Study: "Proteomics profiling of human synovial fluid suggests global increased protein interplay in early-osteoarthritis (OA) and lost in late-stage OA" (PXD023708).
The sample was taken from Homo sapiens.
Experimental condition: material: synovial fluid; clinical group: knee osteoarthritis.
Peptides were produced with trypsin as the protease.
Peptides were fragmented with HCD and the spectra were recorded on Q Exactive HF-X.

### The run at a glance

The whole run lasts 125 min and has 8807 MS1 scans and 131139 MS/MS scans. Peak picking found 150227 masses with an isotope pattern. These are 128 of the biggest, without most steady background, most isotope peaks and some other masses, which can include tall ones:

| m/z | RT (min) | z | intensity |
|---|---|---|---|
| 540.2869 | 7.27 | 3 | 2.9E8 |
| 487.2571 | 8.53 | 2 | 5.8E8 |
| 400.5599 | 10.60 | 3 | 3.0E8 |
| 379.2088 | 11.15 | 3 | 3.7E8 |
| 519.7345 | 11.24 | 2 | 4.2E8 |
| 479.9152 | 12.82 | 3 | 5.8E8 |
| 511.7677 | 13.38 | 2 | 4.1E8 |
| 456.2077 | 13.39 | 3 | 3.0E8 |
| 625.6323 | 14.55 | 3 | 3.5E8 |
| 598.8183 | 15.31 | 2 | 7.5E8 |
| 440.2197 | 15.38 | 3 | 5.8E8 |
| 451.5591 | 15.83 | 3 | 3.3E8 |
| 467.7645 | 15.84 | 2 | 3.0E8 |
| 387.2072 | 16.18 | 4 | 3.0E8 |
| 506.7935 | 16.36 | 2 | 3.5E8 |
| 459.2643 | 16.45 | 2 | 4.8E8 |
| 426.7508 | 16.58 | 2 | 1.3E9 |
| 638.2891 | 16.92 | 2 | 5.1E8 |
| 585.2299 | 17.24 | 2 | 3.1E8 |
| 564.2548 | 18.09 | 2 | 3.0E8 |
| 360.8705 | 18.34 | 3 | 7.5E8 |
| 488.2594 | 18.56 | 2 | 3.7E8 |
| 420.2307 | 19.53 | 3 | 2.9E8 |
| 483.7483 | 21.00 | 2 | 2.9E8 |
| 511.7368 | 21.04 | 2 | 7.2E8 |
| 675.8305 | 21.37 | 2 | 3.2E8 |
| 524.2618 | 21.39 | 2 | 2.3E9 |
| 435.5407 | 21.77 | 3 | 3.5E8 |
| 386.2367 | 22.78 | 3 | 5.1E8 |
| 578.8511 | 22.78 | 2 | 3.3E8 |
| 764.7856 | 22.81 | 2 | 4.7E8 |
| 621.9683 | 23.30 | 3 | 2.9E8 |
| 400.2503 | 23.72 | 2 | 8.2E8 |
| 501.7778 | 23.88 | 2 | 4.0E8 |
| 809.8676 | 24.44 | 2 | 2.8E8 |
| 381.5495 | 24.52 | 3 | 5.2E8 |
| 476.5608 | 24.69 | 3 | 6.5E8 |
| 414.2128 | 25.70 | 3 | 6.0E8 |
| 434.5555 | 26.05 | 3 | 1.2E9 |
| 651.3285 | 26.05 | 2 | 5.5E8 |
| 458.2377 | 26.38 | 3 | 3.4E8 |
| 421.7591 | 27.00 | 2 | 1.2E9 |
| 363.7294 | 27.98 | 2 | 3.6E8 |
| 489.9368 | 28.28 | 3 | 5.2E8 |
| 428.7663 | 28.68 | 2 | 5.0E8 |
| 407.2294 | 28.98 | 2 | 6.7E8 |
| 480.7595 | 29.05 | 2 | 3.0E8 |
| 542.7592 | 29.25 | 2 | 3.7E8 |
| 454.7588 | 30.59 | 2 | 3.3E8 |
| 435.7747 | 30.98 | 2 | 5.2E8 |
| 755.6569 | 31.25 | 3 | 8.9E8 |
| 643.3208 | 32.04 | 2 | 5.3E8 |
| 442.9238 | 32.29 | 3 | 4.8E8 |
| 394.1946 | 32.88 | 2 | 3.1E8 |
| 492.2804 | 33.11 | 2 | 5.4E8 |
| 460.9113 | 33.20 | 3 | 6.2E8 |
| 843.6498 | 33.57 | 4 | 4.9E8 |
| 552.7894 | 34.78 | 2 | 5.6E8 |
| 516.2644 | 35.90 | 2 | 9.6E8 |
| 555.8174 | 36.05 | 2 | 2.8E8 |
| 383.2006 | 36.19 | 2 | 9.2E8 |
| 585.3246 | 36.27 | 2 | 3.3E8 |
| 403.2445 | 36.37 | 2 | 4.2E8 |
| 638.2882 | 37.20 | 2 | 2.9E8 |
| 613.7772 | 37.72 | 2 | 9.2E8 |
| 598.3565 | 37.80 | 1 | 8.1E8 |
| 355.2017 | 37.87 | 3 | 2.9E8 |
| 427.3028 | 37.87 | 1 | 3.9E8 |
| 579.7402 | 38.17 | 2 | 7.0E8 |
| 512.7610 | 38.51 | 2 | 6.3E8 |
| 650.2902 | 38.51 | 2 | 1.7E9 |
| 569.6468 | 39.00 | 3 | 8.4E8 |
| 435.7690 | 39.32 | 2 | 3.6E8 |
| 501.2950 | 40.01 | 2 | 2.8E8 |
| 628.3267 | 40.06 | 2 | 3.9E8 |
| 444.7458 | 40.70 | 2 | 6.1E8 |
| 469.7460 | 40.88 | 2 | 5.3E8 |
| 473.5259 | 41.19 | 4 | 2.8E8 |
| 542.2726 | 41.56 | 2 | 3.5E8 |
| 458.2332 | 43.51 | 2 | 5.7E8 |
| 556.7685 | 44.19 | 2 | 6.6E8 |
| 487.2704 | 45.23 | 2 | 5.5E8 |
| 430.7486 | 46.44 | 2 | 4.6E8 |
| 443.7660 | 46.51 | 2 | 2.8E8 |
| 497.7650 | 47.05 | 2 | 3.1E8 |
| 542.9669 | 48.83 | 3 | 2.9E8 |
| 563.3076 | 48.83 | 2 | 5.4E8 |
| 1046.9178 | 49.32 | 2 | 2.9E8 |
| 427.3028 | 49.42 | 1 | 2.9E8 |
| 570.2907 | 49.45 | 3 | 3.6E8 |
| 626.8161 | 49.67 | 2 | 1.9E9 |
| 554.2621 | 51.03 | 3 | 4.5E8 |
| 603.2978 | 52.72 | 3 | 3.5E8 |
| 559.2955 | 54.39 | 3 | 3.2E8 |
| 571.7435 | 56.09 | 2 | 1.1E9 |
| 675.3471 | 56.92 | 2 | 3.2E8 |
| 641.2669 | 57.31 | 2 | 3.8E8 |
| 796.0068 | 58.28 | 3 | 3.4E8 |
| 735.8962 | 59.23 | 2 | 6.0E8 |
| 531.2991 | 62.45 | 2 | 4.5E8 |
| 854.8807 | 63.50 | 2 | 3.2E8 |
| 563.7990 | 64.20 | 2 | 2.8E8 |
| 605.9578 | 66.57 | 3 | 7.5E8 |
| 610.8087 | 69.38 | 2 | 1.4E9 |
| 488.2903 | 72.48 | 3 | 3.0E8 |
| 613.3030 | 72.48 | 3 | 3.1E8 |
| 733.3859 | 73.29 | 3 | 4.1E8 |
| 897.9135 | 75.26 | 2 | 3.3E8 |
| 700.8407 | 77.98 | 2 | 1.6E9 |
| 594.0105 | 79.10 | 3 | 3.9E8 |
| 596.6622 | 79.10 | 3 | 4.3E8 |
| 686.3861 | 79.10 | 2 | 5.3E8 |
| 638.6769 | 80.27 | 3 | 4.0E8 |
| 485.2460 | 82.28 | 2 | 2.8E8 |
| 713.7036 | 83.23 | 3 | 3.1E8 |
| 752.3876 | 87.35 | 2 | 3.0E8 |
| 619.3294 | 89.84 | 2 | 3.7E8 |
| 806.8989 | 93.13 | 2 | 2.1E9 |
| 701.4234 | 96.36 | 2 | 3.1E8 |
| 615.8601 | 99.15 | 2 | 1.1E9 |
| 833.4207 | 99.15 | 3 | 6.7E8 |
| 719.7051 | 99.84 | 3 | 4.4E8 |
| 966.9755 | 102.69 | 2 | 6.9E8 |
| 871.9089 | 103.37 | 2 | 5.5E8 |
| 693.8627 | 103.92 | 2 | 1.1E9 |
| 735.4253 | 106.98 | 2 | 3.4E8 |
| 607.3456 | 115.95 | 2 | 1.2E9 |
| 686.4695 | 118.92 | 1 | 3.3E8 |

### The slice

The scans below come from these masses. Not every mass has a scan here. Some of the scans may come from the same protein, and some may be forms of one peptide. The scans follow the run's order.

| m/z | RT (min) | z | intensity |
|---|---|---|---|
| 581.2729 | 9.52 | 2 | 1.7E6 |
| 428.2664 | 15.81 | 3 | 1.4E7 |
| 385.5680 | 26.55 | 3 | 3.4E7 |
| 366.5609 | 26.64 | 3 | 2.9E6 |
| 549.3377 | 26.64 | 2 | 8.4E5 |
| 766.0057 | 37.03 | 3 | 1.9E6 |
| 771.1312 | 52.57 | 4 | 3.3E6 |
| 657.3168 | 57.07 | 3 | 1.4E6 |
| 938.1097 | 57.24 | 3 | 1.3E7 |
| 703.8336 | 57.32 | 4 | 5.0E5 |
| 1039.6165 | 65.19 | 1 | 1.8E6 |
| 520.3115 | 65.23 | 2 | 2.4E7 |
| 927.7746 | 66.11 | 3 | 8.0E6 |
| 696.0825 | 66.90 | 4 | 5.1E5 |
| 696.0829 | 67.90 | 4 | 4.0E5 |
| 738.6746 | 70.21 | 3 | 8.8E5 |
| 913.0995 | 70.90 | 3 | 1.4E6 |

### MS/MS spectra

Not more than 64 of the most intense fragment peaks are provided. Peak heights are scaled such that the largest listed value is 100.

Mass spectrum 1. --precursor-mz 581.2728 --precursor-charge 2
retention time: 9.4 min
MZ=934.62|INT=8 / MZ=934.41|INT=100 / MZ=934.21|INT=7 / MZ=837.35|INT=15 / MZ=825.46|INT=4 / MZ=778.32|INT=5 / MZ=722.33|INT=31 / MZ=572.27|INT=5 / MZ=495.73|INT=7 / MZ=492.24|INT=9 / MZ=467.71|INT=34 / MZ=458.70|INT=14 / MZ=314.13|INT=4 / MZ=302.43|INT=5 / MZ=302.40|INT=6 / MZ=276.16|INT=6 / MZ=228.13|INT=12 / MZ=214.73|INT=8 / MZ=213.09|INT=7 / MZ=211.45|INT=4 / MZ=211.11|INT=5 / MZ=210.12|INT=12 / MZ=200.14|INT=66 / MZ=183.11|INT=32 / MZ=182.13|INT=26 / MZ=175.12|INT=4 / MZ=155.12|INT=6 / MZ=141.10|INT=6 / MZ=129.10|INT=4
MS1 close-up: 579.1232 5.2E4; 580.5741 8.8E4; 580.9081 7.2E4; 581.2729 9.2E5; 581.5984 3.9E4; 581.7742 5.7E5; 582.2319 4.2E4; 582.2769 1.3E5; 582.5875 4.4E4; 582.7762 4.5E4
Potential peptides:
1) QVPDTESETR | 99%
From: Complement C3 (C3, P01024)
Annotated peaks:
ion	m/z
y8	934.41
a2	200.14
y8^2+	467.71
y6	722.33
y7	837.35
y8-H2O^2+	458.70
b2	228.13
b2-H2O	210.12
y4	492.24
internal PD	213.09
y2	276.16
parent-H2O^2+	572.27
b2-NH3	211.11
internal PDT	314.13
y1	175.12

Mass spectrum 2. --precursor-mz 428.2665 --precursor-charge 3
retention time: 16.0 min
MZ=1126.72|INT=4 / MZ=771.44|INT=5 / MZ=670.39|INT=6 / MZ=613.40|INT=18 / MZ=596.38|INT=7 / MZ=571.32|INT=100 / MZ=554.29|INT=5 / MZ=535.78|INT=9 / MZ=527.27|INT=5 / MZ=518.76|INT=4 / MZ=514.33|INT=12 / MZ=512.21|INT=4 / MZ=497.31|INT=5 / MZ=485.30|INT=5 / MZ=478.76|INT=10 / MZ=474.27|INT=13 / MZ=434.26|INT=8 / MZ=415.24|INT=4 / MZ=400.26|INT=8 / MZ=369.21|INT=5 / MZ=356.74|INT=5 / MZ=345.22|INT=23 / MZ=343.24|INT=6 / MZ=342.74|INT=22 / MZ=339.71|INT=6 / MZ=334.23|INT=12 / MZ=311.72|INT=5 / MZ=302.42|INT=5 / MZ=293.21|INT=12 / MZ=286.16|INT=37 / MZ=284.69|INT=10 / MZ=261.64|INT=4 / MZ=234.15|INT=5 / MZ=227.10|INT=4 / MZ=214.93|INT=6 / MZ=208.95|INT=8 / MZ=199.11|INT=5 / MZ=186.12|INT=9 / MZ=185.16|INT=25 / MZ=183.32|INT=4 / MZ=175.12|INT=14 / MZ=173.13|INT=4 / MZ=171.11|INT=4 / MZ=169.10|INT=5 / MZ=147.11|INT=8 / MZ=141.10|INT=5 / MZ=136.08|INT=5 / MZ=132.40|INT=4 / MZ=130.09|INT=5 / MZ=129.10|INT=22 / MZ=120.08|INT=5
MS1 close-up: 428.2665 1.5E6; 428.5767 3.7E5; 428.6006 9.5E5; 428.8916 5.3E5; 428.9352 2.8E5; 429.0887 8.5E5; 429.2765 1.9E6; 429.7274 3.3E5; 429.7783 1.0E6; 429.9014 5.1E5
Potential peptides:
1) K[Carbamidomethyl]SLKVVPEGIR | 35%
2) KSLK[Carbamidomethyl]VVPEGIR | 30%
3) [Carbamidomethyl]-KSLKVVPEGIR | 25%
Too few site-determining ions to place the modification firmly.
From: Complement C3 (C3, P01024)
Annotated peaks, taking the likeliest candidate:
ion	m/z
y5	571.32
y5^2+	286.16
y3	345.22
b5	613.40
y1	175.12
y4	474.27
b4	514.33
b5-NH3	596.38
y6	670.39
internal PE-CO	199.11
y5-NH3	554.29
b4-NH3	497.31
b3-NH3	369.21
b6^2+	356.74
internal GI	171.11
internal PE	227.10

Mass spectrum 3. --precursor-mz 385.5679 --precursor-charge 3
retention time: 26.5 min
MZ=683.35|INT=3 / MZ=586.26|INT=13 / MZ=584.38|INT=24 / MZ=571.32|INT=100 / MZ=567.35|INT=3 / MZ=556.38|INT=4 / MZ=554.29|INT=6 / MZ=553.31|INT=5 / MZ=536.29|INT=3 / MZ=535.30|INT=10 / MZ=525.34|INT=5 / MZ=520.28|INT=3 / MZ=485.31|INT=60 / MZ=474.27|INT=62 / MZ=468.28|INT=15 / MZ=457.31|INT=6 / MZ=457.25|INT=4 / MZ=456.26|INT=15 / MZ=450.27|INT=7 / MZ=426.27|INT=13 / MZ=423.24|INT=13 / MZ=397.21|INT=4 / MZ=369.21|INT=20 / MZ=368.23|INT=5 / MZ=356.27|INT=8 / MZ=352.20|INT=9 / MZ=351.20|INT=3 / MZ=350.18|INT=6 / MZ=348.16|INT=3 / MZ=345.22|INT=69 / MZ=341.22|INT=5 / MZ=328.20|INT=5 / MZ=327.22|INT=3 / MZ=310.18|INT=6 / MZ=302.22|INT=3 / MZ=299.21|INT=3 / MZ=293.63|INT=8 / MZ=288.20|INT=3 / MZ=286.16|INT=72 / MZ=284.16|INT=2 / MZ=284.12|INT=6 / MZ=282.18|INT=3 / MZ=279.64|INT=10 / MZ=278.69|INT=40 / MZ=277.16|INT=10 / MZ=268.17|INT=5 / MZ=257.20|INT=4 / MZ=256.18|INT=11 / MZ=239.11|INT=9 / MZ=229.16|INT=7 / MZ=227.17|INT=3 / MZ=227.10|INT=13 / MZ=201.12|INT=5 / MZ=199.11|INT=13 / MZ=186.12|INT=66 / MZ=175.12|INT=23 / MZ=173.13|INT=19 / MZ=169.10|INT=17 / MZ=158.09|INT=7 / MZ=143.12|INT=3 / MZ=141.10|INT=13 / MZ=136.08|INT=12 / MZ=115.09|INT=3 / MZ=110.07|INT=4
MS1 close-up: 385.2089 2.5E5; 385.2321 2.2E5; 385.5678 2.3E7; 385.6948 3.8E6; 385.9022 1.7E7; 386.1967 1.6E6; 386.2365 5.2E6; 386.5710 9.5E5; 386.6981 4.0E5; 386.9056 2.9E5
Potential peptides:
1) SLK[Carbamidomethyl]VVPEGIR | 70%
2) none of these | 30%
From: Complement C3 (C3, P01024), if the peptide is right
Annotated peaks:
ion	m/z
y5	571.32
y5^2+	286.16
y3	345.22
y4	474.27
b4	485.31
b5	584.38
y1	175.12
b3-NH3	369.21
a2	173.13
y4-H2O	456.26
b4-NH3	468.28
internal PE-CO	199.11
internal PE	227.10
y5-H2O^2+	277.16
y1-NH3	158.09
y5-NH3	554.29
internal PEG	284.12
a4	457.31
b3-H2O	368.23
b6^2+	341.22
y5-H2O	553.31
b2	201.12
y3-NH3	328.20
internal PEGI	397.21
a5	556.38
internal LK[Carbamidomethyl]	299.21
b5-NH3	567.35
y2	288.20

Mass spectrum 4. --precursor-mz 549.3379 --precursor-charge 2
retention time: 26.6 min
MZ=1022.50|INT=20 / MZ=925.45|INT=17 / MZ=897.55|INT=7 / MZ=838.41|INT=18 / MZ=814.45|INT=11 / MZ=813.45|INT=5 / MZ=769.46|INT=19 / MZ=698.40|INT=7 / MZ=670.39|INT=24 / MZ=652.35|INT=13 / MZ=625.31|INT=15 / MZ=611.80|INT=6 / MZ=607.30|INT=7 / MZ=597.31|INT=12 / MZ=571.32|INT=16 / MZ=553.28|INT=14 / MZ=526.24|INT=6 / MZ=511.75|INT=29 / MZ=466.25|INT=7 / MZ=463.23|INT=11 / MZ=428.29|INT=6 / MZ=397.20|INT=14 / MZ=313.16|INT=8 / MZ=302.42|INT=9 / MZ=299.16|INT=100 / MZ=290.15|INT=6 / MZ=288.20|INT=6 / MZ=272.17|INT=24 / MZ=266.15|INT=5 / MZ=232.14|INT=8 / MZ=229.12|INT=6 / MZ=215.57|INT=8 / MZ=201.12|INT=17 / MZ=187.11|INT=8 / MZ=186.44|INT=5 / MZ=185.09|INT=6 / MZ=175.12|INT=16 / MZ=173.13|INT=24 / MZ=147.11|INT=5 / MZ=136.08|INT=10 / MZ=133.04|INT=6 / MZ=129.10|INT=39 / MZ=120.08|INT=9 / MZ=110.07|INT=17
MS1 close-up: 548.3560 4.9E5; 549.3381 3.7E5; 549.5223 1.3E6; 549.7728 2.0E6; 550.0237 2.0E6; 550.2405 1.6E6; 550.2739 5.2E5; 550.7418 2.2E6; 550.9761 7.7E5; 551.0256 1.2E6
Potential peptides:
1) SLKVVPEGIR | 99%
From: Complement C3 (C3, P01024)
Annotated peaks:
ion	m/z
a2	173.13
y6	670.39
y7	769.46
b2	201.12
y5	571.32
y1	175.12
y8	897.55
b4	428.29
y2	288.20

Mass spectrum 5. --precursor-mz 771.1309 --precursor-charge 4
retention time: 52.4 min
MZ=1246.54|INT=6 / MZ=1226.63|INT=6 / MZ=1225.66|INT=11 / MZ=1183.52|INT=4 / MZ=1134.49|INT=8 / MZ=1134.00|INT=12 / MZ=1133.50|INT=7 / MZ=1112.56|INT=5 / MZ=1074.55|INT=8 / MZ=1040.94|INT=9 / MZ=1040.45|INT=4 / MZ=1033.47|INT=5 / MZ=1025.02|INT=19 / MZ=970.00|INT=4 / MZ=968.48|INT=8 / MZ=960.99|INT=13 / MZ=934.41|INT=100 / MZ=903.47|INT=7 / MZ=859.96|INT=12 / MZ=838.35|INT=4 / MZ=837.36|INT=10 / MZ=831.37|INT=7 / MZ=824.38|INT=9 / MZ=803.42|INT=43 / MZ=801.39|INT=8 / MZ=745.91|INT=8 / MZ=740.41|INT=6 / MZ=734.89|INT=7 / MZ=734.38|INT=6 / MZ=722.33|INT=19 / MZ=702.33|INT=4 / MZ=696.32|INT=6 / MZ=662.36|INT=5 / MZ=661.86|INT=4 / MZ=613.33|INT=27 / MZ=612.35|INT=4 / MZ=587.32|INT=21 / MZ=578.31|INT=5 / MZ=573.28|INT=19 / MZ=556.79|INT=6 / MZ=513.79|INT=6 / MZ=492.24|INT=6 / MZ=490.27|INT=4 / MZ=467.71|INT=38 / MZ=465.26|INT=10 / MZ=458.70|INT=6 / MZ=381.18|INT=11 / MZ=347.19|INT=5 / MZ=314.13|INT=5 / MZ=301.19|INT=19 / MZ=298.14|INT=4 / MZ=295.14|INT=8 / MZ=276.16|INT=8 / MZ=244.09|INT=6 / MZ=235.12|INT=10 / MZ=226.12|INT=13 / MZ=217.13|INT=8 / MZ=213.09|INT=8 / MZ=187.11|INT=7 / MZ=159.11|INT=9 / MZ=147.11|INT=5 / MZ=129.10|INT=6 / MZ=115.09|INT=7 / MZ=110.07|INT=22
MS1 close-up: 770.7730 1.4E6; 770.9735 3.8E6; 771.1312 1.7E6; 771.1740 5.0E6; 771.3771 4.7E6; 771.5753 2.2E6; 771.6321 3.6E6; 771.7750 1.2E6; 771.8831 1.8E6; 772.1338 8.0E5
Relative to scan 1, this peptide measures about 1919.96 Da heavier. Shared peaks include that scan's y2, y4, y6, y7, y8 and y8^2+.
Potential peptides:
1) LGREGVQKEDIPPADLSDQVPDTESETR | 99%
From: Complement C3 (C3, P01024)
Annotated peaks:
ion	m/z
y8	934.41
b15^2+	803.42
y8^2+	467.71
b11^2+	613.33
b19^2+	1025.02
y6	722.33
b18^2+	960.99
b16^2+	859.96
internal PPAD	381.18
b11	1225.66
y7	837.36
b14^2+	745.91
y2	276.16
internal PD	213.09
b20^2+	1074.55
b17^2+	903.47
y4	492.24
y8-H2O^2+	458.70
b7	740.41
internal DQ	244.09
b10^2+	556.79
internal PDT	314.13
b12^2+ M+1	662.36
b10	1112.56
y9	1033.47
b6	612.35
b9-H2O^2+	490.27
b12^2+	661.86

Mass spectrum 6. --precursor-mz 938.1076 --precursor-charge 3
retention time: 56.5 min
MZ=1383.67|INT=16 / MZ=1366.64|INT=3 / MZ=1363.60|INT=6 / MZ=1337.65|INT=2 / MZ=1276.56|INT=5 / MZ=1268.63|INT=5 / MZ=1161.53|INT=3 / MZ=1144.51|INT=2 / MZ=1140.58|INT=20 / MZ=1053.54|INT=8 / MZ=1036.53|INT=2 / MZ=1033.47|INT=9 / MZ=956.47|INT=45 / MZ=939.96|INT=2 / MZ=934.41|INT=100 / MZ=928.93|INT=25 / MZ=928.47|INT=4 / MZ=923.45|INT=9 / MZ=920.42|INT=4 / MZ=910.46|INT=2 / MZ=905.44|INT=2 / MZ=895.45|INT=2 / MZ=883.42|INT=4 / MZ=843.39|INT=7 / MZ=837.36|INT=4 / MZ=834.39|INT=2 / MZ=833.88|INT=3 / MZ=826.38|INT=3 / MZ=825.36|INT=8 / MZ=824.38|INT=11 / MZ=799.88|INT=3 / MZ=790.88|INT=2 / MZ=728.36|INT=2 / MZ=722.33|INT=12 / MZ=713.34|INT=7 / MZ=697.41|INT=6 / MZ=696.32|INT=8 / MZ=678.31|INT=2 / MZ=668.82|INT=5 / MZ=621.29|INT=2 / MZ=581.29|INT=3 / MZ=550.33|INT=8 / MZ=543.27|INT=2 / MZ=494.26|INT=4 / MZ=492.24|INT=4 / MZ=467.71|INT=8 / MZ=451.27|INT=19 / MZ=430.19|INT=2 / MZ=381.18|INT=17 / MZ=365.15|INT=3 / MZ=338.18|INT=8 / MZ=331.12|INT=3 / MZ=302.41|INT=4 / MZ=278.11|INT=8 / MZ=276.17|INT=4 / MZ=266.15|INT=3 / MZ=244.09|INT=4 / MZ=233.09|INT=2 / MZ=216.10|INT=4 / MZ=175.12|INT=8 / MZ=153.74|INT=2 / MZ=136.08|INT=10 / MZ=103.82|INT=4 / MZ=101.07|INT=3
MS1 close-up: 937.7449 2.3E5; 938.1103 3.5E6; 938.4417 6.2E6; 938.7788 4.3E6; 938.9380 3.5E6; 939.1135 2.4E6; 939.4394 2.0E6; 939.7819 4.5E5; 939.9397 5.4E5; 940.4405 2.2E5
Potential peptides:
1) [Carbamidomethyl]-EGVQKEDIPPADLSDQVPDTESETR | 40%
2) E[Carbamidomethyl]GVQKEDIPPADLSDQVPDTESETR | 15%
3) EGVQK[Carbamidomethyl]EDIPPADLSDQVPDTESETR | 15%
4) none of these | 30%
Too few site-determining ions to place the modification firmly.
From: Complement C3 (C3, P01024), if the peptide is right
Annotated peaks, taking the likeliest candidate:
ion	m/z
y8	934.41
b8	956.47
y17^2+	928.93
internal PPAD	381.18
y6	722.33
y9	1033.47
y1	175.12
y8^2+	467.71
b7	843.39
y12	1363.60
b12^2+	668.82
y11	1276.56
internal PPADL	494.26
y2	276.17
a8	928.47
y17-NH3^2+	920.42
a2	216.10
y7	837.36
b2	244.09
y4	492.24
y10	1161.53
internal SDQ	331.12
immonium Q	101.07
internal PPA	266.15
b6	728.36
b17^2+	939.96
internal SDQV	430.19
y10-NH3	1144.51
y5	621.29

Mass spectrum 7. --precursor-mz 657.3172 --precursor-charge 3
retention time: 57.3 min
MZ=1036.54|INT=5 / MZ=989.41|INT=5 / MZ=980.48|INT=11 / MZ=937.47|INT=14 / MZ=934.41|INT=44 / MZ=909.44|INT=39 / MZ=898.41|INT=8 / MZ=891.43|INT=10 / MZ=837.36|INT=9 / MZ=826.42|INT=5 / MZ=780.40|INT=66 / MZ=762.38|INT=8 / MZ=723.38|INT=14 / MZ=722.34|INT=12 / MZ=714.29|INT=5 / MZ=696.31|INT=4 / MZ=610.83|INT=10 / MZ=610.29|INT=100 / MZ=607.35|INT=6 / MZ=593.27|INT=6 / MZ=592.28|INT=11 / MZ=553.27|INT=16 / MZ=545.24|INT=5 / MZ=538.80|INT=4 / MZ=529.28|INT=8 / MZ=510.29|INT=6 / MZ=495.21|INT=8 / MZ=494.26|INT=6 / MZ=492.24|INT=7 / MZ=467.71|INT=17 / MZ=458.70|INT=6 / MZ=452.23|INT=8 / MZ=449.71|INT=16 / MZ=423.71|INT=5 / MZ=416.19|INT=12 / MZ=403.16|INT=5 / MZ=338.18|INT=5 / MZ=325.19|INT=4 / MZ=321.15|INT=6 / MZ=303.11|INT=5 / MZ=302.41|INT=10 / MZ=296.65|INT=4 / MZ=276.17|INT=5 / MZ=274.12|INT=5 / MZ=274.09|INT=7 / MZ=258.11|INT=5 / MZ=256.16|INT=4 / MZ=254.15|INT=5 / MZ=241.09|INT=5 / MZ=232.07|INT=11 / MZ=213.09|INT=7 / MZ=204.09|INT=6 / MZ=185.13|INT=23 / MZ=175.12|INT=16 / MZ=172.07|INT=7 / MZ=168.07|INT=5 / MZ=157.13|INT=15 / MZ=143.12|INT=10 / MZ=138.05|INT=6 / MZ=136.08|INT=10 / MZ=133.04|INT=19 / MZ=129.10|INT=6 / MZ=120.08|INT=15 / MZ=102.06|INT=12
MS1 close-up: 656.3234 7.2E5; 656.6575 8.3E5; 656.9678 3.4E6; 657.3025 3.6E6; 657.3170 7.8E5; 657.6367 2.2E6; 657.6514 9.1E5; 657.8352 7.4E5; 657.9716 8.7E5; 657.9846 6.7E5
Compared with scan 1, the neutral mass is about 808.40 Da heavier. Recurring here: that scan's y1, y2, y4, y6, y7, y8 and y8^2+. Moved by the same mass: that scan's b2 to 1036.54 (b10 here).
Potential peptides:
1) IPPADLSDQVPDTESETR | 99%
From: Complement C3 (C3, P01024)
Annotated peaks:
ion	m/z
y8	934.41
y8^2+	467.71
y1	175.12
b9	937.47
immonium E	102.06
y6	722.34
y7	837.36
y4	492.24
y8-H2O^2+	458.70
b5	494.26
b6	607.35
b10	1036.54
y2	276.17

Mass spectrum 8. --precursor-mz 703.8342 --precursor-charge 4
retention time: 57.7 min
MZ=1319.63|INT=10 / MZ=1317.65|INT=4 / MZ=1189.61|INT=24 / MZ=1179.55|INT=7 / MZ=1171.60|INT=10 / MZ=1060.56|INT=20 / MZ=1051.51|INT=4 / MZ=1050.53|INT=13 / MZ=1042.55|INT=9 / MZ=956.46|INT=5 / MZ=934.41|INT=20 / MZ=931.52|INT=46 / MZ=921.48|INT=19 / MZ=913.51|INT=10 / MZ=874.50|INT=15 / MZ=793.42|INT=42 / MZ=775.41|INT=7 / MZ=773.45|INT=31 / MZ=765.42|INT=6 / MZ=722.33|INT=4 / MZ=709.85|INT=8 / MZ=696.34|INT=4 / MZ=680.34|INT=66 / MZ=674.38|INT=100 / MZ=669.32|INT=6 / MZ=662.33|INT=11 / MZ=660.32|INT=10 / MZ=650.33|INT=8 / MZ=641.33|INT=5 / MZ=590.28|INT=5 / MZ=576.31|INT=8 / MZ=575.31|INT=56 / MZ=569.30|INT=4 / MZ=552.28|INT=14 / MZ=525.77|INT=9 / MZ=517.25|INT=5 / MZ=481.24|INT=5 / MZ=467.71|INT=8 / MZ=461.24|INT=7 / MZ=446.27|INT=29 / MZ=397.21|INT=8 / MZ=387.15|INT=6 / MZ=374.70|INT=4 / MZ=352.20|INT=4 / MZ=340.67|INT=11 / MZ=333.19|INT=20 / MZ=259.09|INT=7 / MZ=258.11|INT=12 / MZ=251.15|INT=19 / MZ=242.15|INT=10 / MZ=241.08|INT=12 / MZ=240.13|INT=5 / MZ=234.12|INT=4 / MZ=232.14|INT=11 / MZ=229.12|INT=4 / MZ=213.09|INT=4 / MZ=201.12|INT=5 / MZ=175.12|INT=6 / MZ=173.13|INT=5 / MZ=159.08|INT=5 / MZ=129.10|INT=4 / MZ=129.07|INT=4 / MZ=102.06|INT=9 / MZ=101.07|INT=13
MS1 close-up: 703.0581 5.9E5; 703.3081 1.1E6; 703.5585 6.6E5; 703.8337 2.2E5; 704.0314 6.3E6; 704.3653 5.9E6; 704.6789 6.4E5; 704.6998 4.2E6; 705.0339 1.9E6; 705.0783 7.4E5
Potential peptides:
1) EGVQK[Carbamidomethyl]EDIPPADLSDQVPDTESETR | 25%
2) none of these | 75%
From: Complement C3 (C3, P01024), if the peptide is right
Annotated peaks:
ion	m/z
y8	934.41
immonium Q	101.07
b12-NH3^2+	660.32
b24^2+	1319.63
a1	102.06
y8^2+	467.71
y1	175.12
y9^2+	517.25
b8	956.46
a2	159.08
y6	722.33

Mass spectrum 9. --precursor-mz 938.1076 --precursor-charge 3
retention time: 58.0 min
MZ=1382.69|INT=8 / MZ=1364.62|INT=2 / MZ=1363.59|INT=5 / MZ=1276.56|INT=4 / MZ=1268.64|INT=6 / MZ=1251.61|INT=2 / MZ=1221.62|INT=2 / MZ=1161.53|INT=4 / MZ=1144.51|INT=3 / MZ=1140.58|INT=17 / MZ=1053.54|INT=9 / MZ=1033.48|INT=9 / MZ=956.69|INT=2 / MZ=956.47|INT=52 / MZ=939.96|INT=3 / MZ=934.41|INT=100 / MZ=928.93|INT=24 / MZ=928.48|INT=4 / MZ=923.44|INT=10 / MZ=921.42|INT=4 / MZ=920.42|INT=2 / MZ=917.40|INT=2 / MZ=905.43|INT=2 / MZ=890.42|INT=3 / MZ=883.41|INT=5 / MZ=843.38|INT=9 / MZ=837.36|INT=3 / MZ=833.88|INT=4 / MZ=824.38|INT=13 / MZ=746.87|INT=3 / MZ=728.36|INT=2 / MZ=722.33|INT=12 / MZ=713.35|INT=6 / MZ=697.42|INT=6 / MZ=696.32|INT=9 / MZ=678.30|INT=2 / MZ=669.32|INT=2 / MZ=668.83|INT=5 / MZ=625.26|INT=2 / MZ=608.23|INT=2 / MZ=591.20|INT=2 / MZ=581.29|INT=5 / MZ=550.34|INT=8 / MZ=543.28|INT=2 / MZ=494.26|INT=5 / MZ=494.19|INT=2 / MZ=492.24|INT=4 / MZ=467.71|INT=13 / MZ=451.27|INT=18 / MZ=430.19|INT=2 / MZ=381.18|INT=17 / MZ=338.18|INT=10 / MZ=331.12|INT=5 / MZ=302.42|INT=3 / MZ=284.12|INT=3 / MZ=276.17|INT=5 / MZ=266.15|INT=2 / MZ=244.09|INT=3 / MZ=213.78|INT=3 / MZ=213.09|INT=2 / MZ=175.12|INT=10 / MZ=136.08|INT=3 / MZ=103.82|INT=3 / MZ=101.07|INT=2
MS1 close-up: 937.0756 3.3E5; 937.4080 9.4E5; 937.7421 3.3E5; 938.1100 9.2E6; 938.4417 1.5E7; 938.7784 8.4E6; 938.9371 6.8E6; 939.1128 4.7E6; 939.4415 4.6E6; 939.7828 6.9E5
Potential peptides:
1) [Carbamidomethyl]-EGVQKEDIPPADLSDQVPDTESETR | 45%
2) EGVQK[Carbamidomethyl]EDIPPADLSDQVPDTESETR | 15%
3) E[Carbamidomethyl]GVQKEDIPPADLSDQVPDTESETR | 15%
4) none of these | 25%
Too few site-determining ions to place the modification firmly.
From: Complement C3 (C3, P01024), if the peptide is right
Annotated peaks, taking the likeliest candidate:
ion	m/z
y8	934.41
b8	956.47
y17^2+	928.93
internal PPAD	381.18
y8^2+	467.71
y6	722.33
y1	175.12
b7	843.38
y9	1033.48
internal PPADL	494.26
internal PPADLS	581.29
y12	1363.59
b12^2+	668.83
internal SDQ	331.12
y2	276.17
a8	928.48
y11	1276.56
y4	492.24
y10	1161.53
y7	837.36
b17^2+	939.96
b2	244.09
y10-NH3	1144.51
b16^2+	890.42
internal PAD	284.12
internal SDQV	430.19
immonium Q	101.07
y17-NH3^2+	920.42
b11	1221.62
internal PPA	266.15
b6	728.36
internal PD	213.09

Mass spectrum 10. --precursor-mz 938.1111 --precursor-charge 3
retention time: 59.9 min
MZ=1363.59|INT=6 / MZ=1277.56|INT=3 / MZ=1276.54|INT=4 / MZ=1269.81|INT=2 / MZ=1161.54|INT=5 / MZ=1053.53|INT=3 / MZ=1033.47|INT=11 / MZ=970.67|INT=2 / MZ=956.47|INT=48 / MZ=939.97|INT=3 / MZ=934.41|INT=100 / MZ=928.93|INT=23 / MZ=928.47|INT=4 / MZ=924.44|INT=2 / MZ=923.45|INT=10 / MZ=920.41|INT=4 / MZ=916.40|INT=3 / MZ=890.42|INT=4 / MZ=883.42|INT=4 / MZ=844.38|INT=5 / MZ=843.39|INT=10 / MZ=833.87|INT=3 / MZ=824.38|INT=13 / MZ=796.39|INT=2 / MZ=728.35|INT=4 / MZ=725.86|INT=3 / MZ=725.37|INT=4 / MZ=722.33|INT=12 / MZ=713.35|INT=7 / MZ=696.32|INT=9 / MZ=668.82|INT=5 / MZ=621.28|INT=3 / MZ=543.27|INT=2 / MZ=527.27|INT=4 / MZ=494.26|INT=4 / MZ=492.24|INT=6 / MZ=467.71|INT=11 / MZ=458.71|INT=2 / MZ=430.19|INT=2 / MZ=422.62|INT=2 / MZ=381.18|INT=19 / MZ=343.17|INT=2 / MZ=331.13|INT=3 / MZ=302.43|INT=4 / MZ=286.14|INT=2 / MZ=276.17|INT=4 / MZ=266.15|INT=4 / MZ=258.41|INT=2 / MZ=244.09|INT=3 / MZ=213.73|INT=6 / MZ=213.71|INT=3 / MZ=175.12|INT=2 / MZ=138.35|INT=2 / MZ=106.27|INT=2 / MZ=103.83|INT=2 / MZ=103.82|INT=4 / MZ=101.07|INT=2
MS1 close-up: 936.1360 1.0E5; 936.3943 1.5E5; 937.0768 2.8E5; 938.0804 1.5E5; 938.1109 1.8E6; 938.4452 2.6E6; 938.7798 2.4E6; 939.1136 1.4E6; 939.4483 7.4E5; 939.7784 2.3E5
Potential peptides:
1) EGVQK[Carbamidomethyl]EDIPPADLSDQVPDTESETR | 40%
2) E[Carbamidomethyl]GVQKEDIPPADLSDQVPDTESETR | 15%
3) [Carbamidomethyl]-EGVQKEDIPPADLSDQVPDTESETR | 15%
4) none of these | 30%
Too few site-determining ions to place the modification firmly.
From: Complement C3 (C3, P01024), if the peptide is right
Annotated peaks, taking the likeliest candidate:
ion	m/z
y8	934.41
b8	956.47
y17^2+	928.93
internal PPAD	381.18
y6	722.33
y9	1033.47
y8^2+	467.71
b7	843.39
y4	492.24
y12	1363.59
b12^2+	668.82
y10	1161.54
b9^2+	527.27
y2	276.17
b13^2+	725.37
internal PPADL	494.26
y17-NH3^2+	920.41
b6	728.35
b16^2+	890.42
internal PPA	266.15
internal DQ	244.09
b17^2+	939.97
y5	621.28
internal SDQ	331.13
y8-H2O	916.40
b9	1053.53
internal K[Carbamidomethyl]ED	430.19
y8-H2O^2+	458.71
y1	175.12
immonium Q	101.07
internal K[Carbamidomethyl]EDI	543.27
b3	286.14

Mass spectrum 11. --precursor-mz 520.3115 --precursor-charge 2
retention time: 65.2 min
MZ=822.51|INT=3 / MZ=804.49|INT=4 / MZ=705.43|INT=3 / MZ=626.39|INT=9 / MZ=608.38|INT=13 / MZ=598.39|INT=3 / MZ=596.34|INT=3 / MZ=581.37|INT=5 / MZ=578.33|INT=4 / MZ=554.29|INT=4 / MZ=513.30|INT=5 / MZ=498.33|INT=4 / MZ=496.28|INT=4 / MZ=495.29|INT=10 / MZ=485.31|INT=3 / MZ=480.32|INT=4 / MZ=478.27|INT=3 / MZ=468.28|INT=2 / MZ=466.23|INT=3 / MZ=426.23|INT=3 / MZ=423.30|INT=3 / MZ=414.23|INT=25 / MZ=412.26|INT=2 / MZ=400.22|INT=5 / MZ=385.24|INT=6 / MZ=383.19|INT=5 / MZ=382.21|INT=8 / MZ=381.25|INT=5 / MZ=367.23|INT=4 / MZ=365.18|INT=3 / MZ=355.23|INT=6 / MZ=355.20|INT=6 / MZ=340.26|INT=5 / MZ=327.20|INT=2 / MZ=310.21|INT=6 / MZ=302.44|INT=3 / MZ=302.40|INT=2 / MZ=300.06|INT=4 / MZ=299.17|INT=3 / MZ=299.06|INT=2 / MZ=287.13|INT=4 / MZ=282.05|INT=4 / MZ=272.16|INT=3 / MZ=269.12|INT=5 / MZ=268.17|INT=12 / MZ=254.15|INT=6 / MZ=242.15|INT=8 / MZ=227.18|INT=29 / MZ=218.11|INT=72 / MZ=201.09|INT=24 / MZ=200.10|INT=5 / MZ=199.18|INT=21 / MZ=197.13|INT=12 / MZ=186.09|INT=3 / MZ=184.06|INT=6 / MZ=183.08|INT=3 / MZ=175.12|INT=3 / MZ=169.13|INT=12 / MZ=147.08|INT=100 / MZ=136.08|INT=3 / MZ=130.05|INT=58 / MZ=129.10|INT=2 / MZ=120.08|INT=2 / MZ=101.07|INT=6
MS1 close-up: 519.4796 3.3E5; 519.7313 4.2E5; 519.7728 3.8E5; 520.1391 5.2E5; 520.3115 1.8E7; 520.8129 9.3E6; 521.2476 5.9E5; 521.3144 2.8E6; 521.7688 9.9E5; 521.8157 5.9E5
Potential peptides:
1) ILLQGTPVAQ | 99%
From: Complement C3 (C3, P01024)
Annotated peaks:
ion	m/z
y1	147.08
y2	218.11
y1-NH3	130.05
b2	227.18
y4	414.23
y2-NH3	201.09
a2	199.18
b6-H2O	608.38
internal PV-CO	169.13
internal PVA	268.17
internal PV	197.13
b6	626.39
internal LQ	242.15
immonium Q	101.07
internal GTPV	355.20
internal LLQ	355.23
b3	340.26
internal LQGT	400.22
internal QGT-H2O	269.12
y2-H2O	200.10
internal QGT	287.13
b8-H2O	804.49
y6-H2O	554.29
y3-H2O	299.17
b7-H2O	705.43
internal QG	186.09
b8	822.51
internal LLQG	412.26

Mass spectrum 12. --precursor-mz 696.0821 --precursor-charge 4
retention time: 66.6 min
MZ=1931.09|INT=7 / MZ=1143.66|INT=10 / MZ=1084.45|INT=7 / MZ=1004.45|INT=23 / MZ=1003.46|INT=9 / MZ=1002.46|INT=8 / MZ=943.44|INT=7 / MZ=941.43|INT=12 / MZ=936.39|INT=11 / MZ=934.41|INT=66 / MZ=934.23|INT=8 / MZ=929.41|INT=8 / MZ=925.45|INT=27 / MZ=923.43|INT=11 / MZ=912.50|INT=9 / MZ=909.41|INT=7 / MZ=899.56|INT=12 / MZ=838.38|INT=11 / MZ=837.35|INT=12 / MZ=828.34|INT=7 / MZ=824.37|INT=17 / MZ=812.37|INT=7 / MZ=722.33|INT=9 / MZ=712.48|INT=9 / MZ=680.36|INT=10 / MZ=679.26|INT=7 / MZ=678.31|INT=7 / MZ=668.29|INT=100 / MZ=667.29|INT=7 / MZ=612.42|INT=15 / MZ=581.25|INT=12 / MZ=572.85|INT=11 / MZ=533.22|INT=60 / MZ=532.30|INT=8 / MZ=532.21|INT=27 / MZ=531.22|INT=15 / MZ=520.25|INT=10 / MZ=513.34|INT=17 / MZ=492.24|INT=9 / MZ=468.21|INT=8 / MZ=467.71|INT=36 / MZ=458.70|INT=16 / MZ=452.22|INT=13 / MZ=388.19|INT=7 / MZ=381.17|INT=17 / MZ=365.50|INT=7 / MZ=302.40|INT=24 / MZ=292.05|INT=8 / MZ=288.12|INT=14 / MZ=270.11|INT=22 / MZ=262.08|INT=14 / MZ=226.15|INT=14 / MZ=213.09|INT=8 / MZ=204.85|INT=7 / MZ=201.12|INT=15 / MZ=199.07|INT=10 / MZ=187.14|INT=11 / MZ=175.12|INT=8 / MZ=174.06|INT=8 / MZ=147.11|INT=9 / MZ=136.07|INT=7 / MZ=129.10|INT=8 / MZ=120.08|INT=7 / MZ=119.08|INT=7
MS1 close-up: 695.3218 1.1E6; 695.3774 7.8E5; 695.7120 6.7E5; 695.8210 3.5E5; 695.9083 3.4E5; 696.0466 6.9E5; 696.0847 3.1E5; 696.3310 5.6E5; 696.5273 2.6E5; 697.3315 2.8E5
Potential peptides:
1) [Delta:H(2)C(2)]-EGVQKEDIPPADLSDQVPDTESETR | 40%
2) none of these | 60%
From: Complement C3 (C3, P01024), if the peptide is right
Annotated peaks:
ion	m/z
y8	934.41
y8^2+	467.71
b8	925.45
internal PPAD	381.17
y8-H2O^2+	458.70
y7	837.35
y4	492.24
y6	722.33
b2	213.09
y1	175.12
y3-NH3	388.19
b7	812.37

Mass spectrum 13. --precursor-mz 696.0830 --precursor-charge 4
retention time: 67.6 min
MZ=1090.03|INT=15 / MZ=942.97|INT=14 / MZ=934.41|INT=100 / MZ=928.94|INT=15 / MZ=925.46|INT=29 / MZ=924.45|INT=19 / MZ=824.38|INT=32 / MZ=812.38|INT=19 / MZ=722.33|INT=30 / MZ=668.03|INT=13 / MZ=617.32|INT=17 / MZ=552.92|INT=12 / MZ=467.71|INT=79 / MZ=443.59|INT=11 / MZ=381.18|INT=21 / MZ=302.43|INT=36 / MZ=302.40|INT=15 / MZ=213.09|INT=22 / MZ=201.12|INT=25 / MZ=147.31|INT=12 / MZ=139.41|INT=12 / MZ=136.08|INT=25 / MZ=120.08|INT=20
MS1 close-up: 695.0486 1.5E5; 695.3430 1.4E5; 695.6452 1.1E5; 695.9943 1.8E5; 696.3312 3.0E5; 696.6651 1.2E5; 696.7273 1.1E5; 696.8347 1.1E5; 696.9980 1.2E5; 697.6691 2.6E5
Potential peptides:
1) [Delta:H(2)C(2)]-EGVQKEDIPPADLSDQVPDTESETR | 40%
2) none of these | 60%
From: Complement C3 (C3, P01024), if the peptide is right
Annotated peaks:
ion	m/z
y8	934.41
y8^2+	467.71
y6	722.33
b8	925.46
internal LS	201.12
b2	213.09
internal PPAD	381.18
b7	812.38
b17^2+	924.45
y17^2+	928.94

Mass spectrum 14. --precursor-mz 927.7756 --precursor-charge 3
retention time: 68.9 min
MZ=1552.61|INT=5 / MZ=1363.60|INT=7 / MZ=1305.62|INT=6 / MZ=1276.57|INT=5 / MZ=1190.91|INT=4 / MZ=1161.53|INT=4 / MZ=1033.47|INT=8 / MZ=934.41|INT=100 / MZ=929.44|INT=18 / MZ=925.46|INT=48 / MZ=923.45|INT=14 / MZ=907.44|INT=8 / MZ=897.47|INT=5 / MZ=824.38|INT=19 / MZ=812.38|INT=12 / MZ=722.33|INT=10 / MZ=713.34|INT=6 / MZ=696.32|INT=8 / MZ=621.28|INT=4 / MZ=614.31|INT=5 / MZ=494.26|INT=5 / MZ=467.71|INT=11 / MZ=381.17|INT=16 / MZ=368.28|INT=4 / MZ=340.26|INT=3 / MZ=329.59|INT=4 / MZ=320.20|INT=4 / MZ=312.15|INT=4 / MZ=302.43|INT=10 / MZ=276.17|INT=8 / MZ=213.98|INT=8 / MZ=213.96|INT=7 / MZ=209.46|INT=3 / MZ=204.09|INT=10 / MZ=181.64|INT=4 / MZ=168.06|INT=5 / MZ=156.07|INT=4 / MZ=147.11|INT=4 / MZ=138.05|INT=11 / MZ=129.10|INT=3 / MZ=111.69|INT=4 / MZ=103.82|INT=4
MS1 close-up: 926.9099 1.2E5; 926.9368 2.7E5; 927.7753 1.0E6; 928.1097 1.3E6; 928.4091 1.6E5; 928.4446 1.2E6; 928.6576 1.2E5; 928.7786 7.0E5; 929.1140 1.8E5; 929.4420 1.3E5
Against scan 5, the neutral mass is about 300.19 Da lighter. The peaks in common include that scan's y2, y6, y8, y8^2+ and y9. Shifted by that mass: scan 5's b6 to 312.15 (b3 here), b10 to 812.38 (b7 here), b11 to 925.46 (b8 here).
Potential peptides:
1) [Delta:H(2)C(2)]-EGVQKEDIPPADLSDQVPDTESETR | 85%
2) none of these | 15%
From: Complement C3 (C3, P01024)
Annotated peaks:
ion	m/z
y8	934.41
b8	925.46
internal PPAD	381.17
b7	812.38
y8^2+	467.71
y6	722.33
y9	1033.47
y2	276.17
y12	1363.60
b12	1305.62
y11	1276.57
internal PPADL	494.26
a8	897.47
y10	1161.53
b3	312.15
y5	621.28

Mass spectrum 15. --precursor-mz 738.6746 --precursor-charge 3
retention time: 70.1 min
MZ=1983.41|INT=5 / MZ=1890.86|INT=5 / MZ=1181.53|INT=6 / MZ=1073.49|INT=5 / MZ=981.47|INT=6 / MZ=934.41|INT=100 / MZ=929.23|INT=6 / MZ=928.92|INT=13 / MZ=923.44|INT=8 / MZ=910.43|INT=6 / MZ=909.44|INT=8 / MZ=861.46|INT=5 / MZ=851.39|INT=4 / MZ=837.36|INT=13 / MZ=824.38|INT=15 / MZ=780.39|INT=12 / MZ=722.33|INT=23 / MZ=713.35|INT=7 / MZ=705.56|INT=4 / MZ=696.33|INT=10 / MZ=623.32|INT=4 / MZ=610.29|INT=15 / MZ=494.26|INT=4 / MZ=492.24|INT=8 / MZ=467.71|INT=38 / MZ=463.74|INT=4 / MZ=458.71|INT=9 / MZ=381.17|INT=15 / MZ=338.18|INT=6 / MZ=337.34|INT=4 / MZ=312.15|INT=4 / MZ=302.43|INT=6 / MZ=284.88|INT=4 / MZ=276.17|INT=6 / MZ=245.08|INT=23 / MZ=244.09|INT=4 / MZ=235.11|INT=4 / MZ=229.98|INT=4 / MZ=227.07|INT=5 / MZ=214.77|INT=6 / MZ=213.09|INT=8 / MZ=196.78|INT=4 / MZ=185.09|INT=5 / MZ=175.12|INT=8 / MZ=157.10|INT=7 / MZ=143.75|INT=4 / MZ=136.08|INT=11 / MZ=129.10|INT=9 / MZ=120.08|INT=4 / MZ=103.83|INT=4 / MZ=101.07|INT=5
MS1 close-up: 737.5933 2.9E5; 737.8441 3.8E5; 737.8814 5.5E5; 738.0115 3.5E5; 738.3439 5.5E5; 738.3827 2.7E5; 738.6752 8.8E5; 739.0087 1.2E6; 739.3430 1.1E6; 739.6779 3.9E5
Against scan 7, the neutral mass is about 244.07 Da heavier. Recurring here: that scan's y1, y2, y4, y6, y7, y8 and y8^2+. Moved by the same mass: scan 7's b9 to 1181.53 (b11 here).
Potential peptides:
1) EDIPPADLSDQVPDTESETR | 99%
From: Complement C3 (C3, P01024)
Annotated peaks:
ion	m/z
y8	934.41
y8^2+	467.71
y6	722.33
b2	245.08
internal PPAD	381.17
y7	837.36
y8-H2O^2+	458.71
y1	175.12
internal PD	213.09
y4	492.24
b11	1181.53
y2	276.17
b2-H2O	227.07
internal PD-CO	185.09
immonium Q	101.07
internal VPD	312.15
internal PPADL	494.26
internal DQ	244.09

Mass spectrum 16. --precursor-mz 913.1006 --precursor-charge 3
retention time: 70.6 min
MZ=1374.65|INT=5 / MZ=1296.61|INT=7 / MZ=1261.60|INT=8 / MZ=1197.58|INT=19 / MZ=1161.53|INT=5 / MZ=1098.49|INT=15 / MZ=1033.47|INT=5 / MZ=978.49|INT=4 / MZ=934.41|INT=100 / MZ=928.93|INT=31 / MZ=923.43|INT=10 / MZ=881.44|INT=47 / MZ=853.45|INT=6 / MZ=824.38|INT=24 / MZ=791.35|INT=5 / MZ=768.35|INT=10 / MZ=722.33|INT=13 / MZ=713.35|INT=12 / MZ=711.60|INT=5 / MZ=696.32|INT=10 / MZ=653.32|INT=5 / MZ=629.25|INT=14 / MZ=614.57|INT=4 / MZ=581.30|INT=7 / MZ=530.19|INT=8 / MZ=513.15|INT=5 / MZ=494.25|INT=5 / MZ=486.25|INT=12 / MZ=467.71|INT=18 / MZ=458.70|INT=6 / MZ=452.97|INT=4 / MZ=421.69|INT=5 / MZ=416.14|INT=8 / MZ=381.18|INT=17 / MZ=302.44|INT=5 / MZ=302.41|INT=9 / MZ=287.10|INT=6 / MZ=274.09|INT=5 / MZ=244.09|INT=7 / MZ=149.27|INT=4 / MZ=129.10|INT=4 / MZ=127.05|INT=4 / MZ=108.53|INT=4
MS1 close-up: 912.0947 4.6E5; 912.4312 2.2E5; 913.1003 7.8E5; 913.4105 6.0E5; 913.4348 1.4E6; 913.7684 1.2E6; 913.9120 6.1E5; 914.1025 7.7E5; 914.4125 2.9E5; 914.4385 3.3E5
Potential peptides:
1) EGVQKED[Dehydrated]IPPADLSDQVPDTESETR | 20%
2) EGVQKE[Dehydrated]DIPPADLSDQVPDTESETR | 10%
3) E[Dehydrated]GVQKEDIPPADLSDQVPDTESETR | 10%
4) none of these | 60%
Too few site-determining ions to place the modification firmly.
From: Complement C3 (C3, P01024), if the peptide is right
Annotated peaks, taking the likeliest candidate:
ion	m/z
y8	934.41
b8	881.44
y17^2+	928.93
y8^2+	467.71
internal PPAD	381.18
y20^2+	1098.49
y6	722.33
b7	768.35
b12	1261.60
internal DQ	244.09
y8-H2O^2+	458.70
y9	1033.47
b6-H2O	653.32
y10	1161.53
b9	978.49

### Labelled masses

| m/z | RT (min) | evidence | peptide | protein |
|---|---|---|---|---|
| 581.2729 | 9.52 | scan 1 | QVPDTESETR | C3 |
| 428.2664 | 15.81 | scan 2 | K[Carbamidomethyl]SLKVVPEGIR (site uncertain) | C3 |
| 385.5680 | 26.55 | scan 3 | SLK[Carbamidomethyl]VVPEGIR (uncertain) | C3, if the peptide is right |
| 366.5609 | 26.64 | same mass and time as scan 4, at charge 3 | SLKVVPEGIR | C3 |
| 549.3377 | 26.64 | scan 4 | SLKVVPEGIR | C3 |
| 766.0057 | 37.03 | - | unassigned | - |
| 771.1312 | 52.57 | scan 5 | LGREGVQKEDIPPADLSDQVPDTESETR | C3 |
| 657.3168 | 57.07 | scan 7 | IPPADLSDQVPDTESETR | C3 |
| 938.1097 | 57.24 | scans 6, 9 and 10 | [Carbamidomethyl]-EGVQKEDIPPADLSDQVPDTESETR (only a guess) | C3, if the peptide is right |
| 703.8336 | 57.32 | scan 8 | EGVQK[Carbamidomethyl]EDIPPADLSDQVPDTESETR (only a guess) | C3, if the peptide is right |
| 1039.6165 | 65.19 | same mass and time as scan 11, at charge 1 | ILLQGTPVAQ | C3 |
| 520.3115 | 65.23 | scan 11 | ILLQGTPVAQ | C3 |
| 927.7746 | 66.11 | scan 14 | [Delta:H(2)C(2)]-EGVQKEDIPPADLSDQVPDTESETR | C3 |
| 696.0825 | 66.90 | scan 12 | [Delta:H(2)C(2)]-EGVQKEDIPPADLSDQVPDTESETR (only a guess) | C3, if the peptide is right |
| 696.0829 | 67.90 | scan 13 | [Delta:H(2)C(2)]-EGVQKEDIPPADLSDQVPDTESETR (only a guess) | C3, if the peptide is right |
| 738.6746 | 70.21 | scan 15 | EDIPPADLSDQVPDTESETR | C3 |
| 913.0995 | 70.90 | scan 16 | EGVQKED[Dehydrated]IPPADLSDQVPDTESETR (only a guess) | C3, if the peptide is right |

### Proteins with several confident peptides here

- Scans 1, 2, 4, 5, 7, 11, 14 and 15: 8 peptides of Complement C3 (C3, P01024). These scans cover residues 927-937 and 952-989 of its 1663 residues. Scans 3, 6, 8, 9, 10, 12, 13 and 16 may belong here too.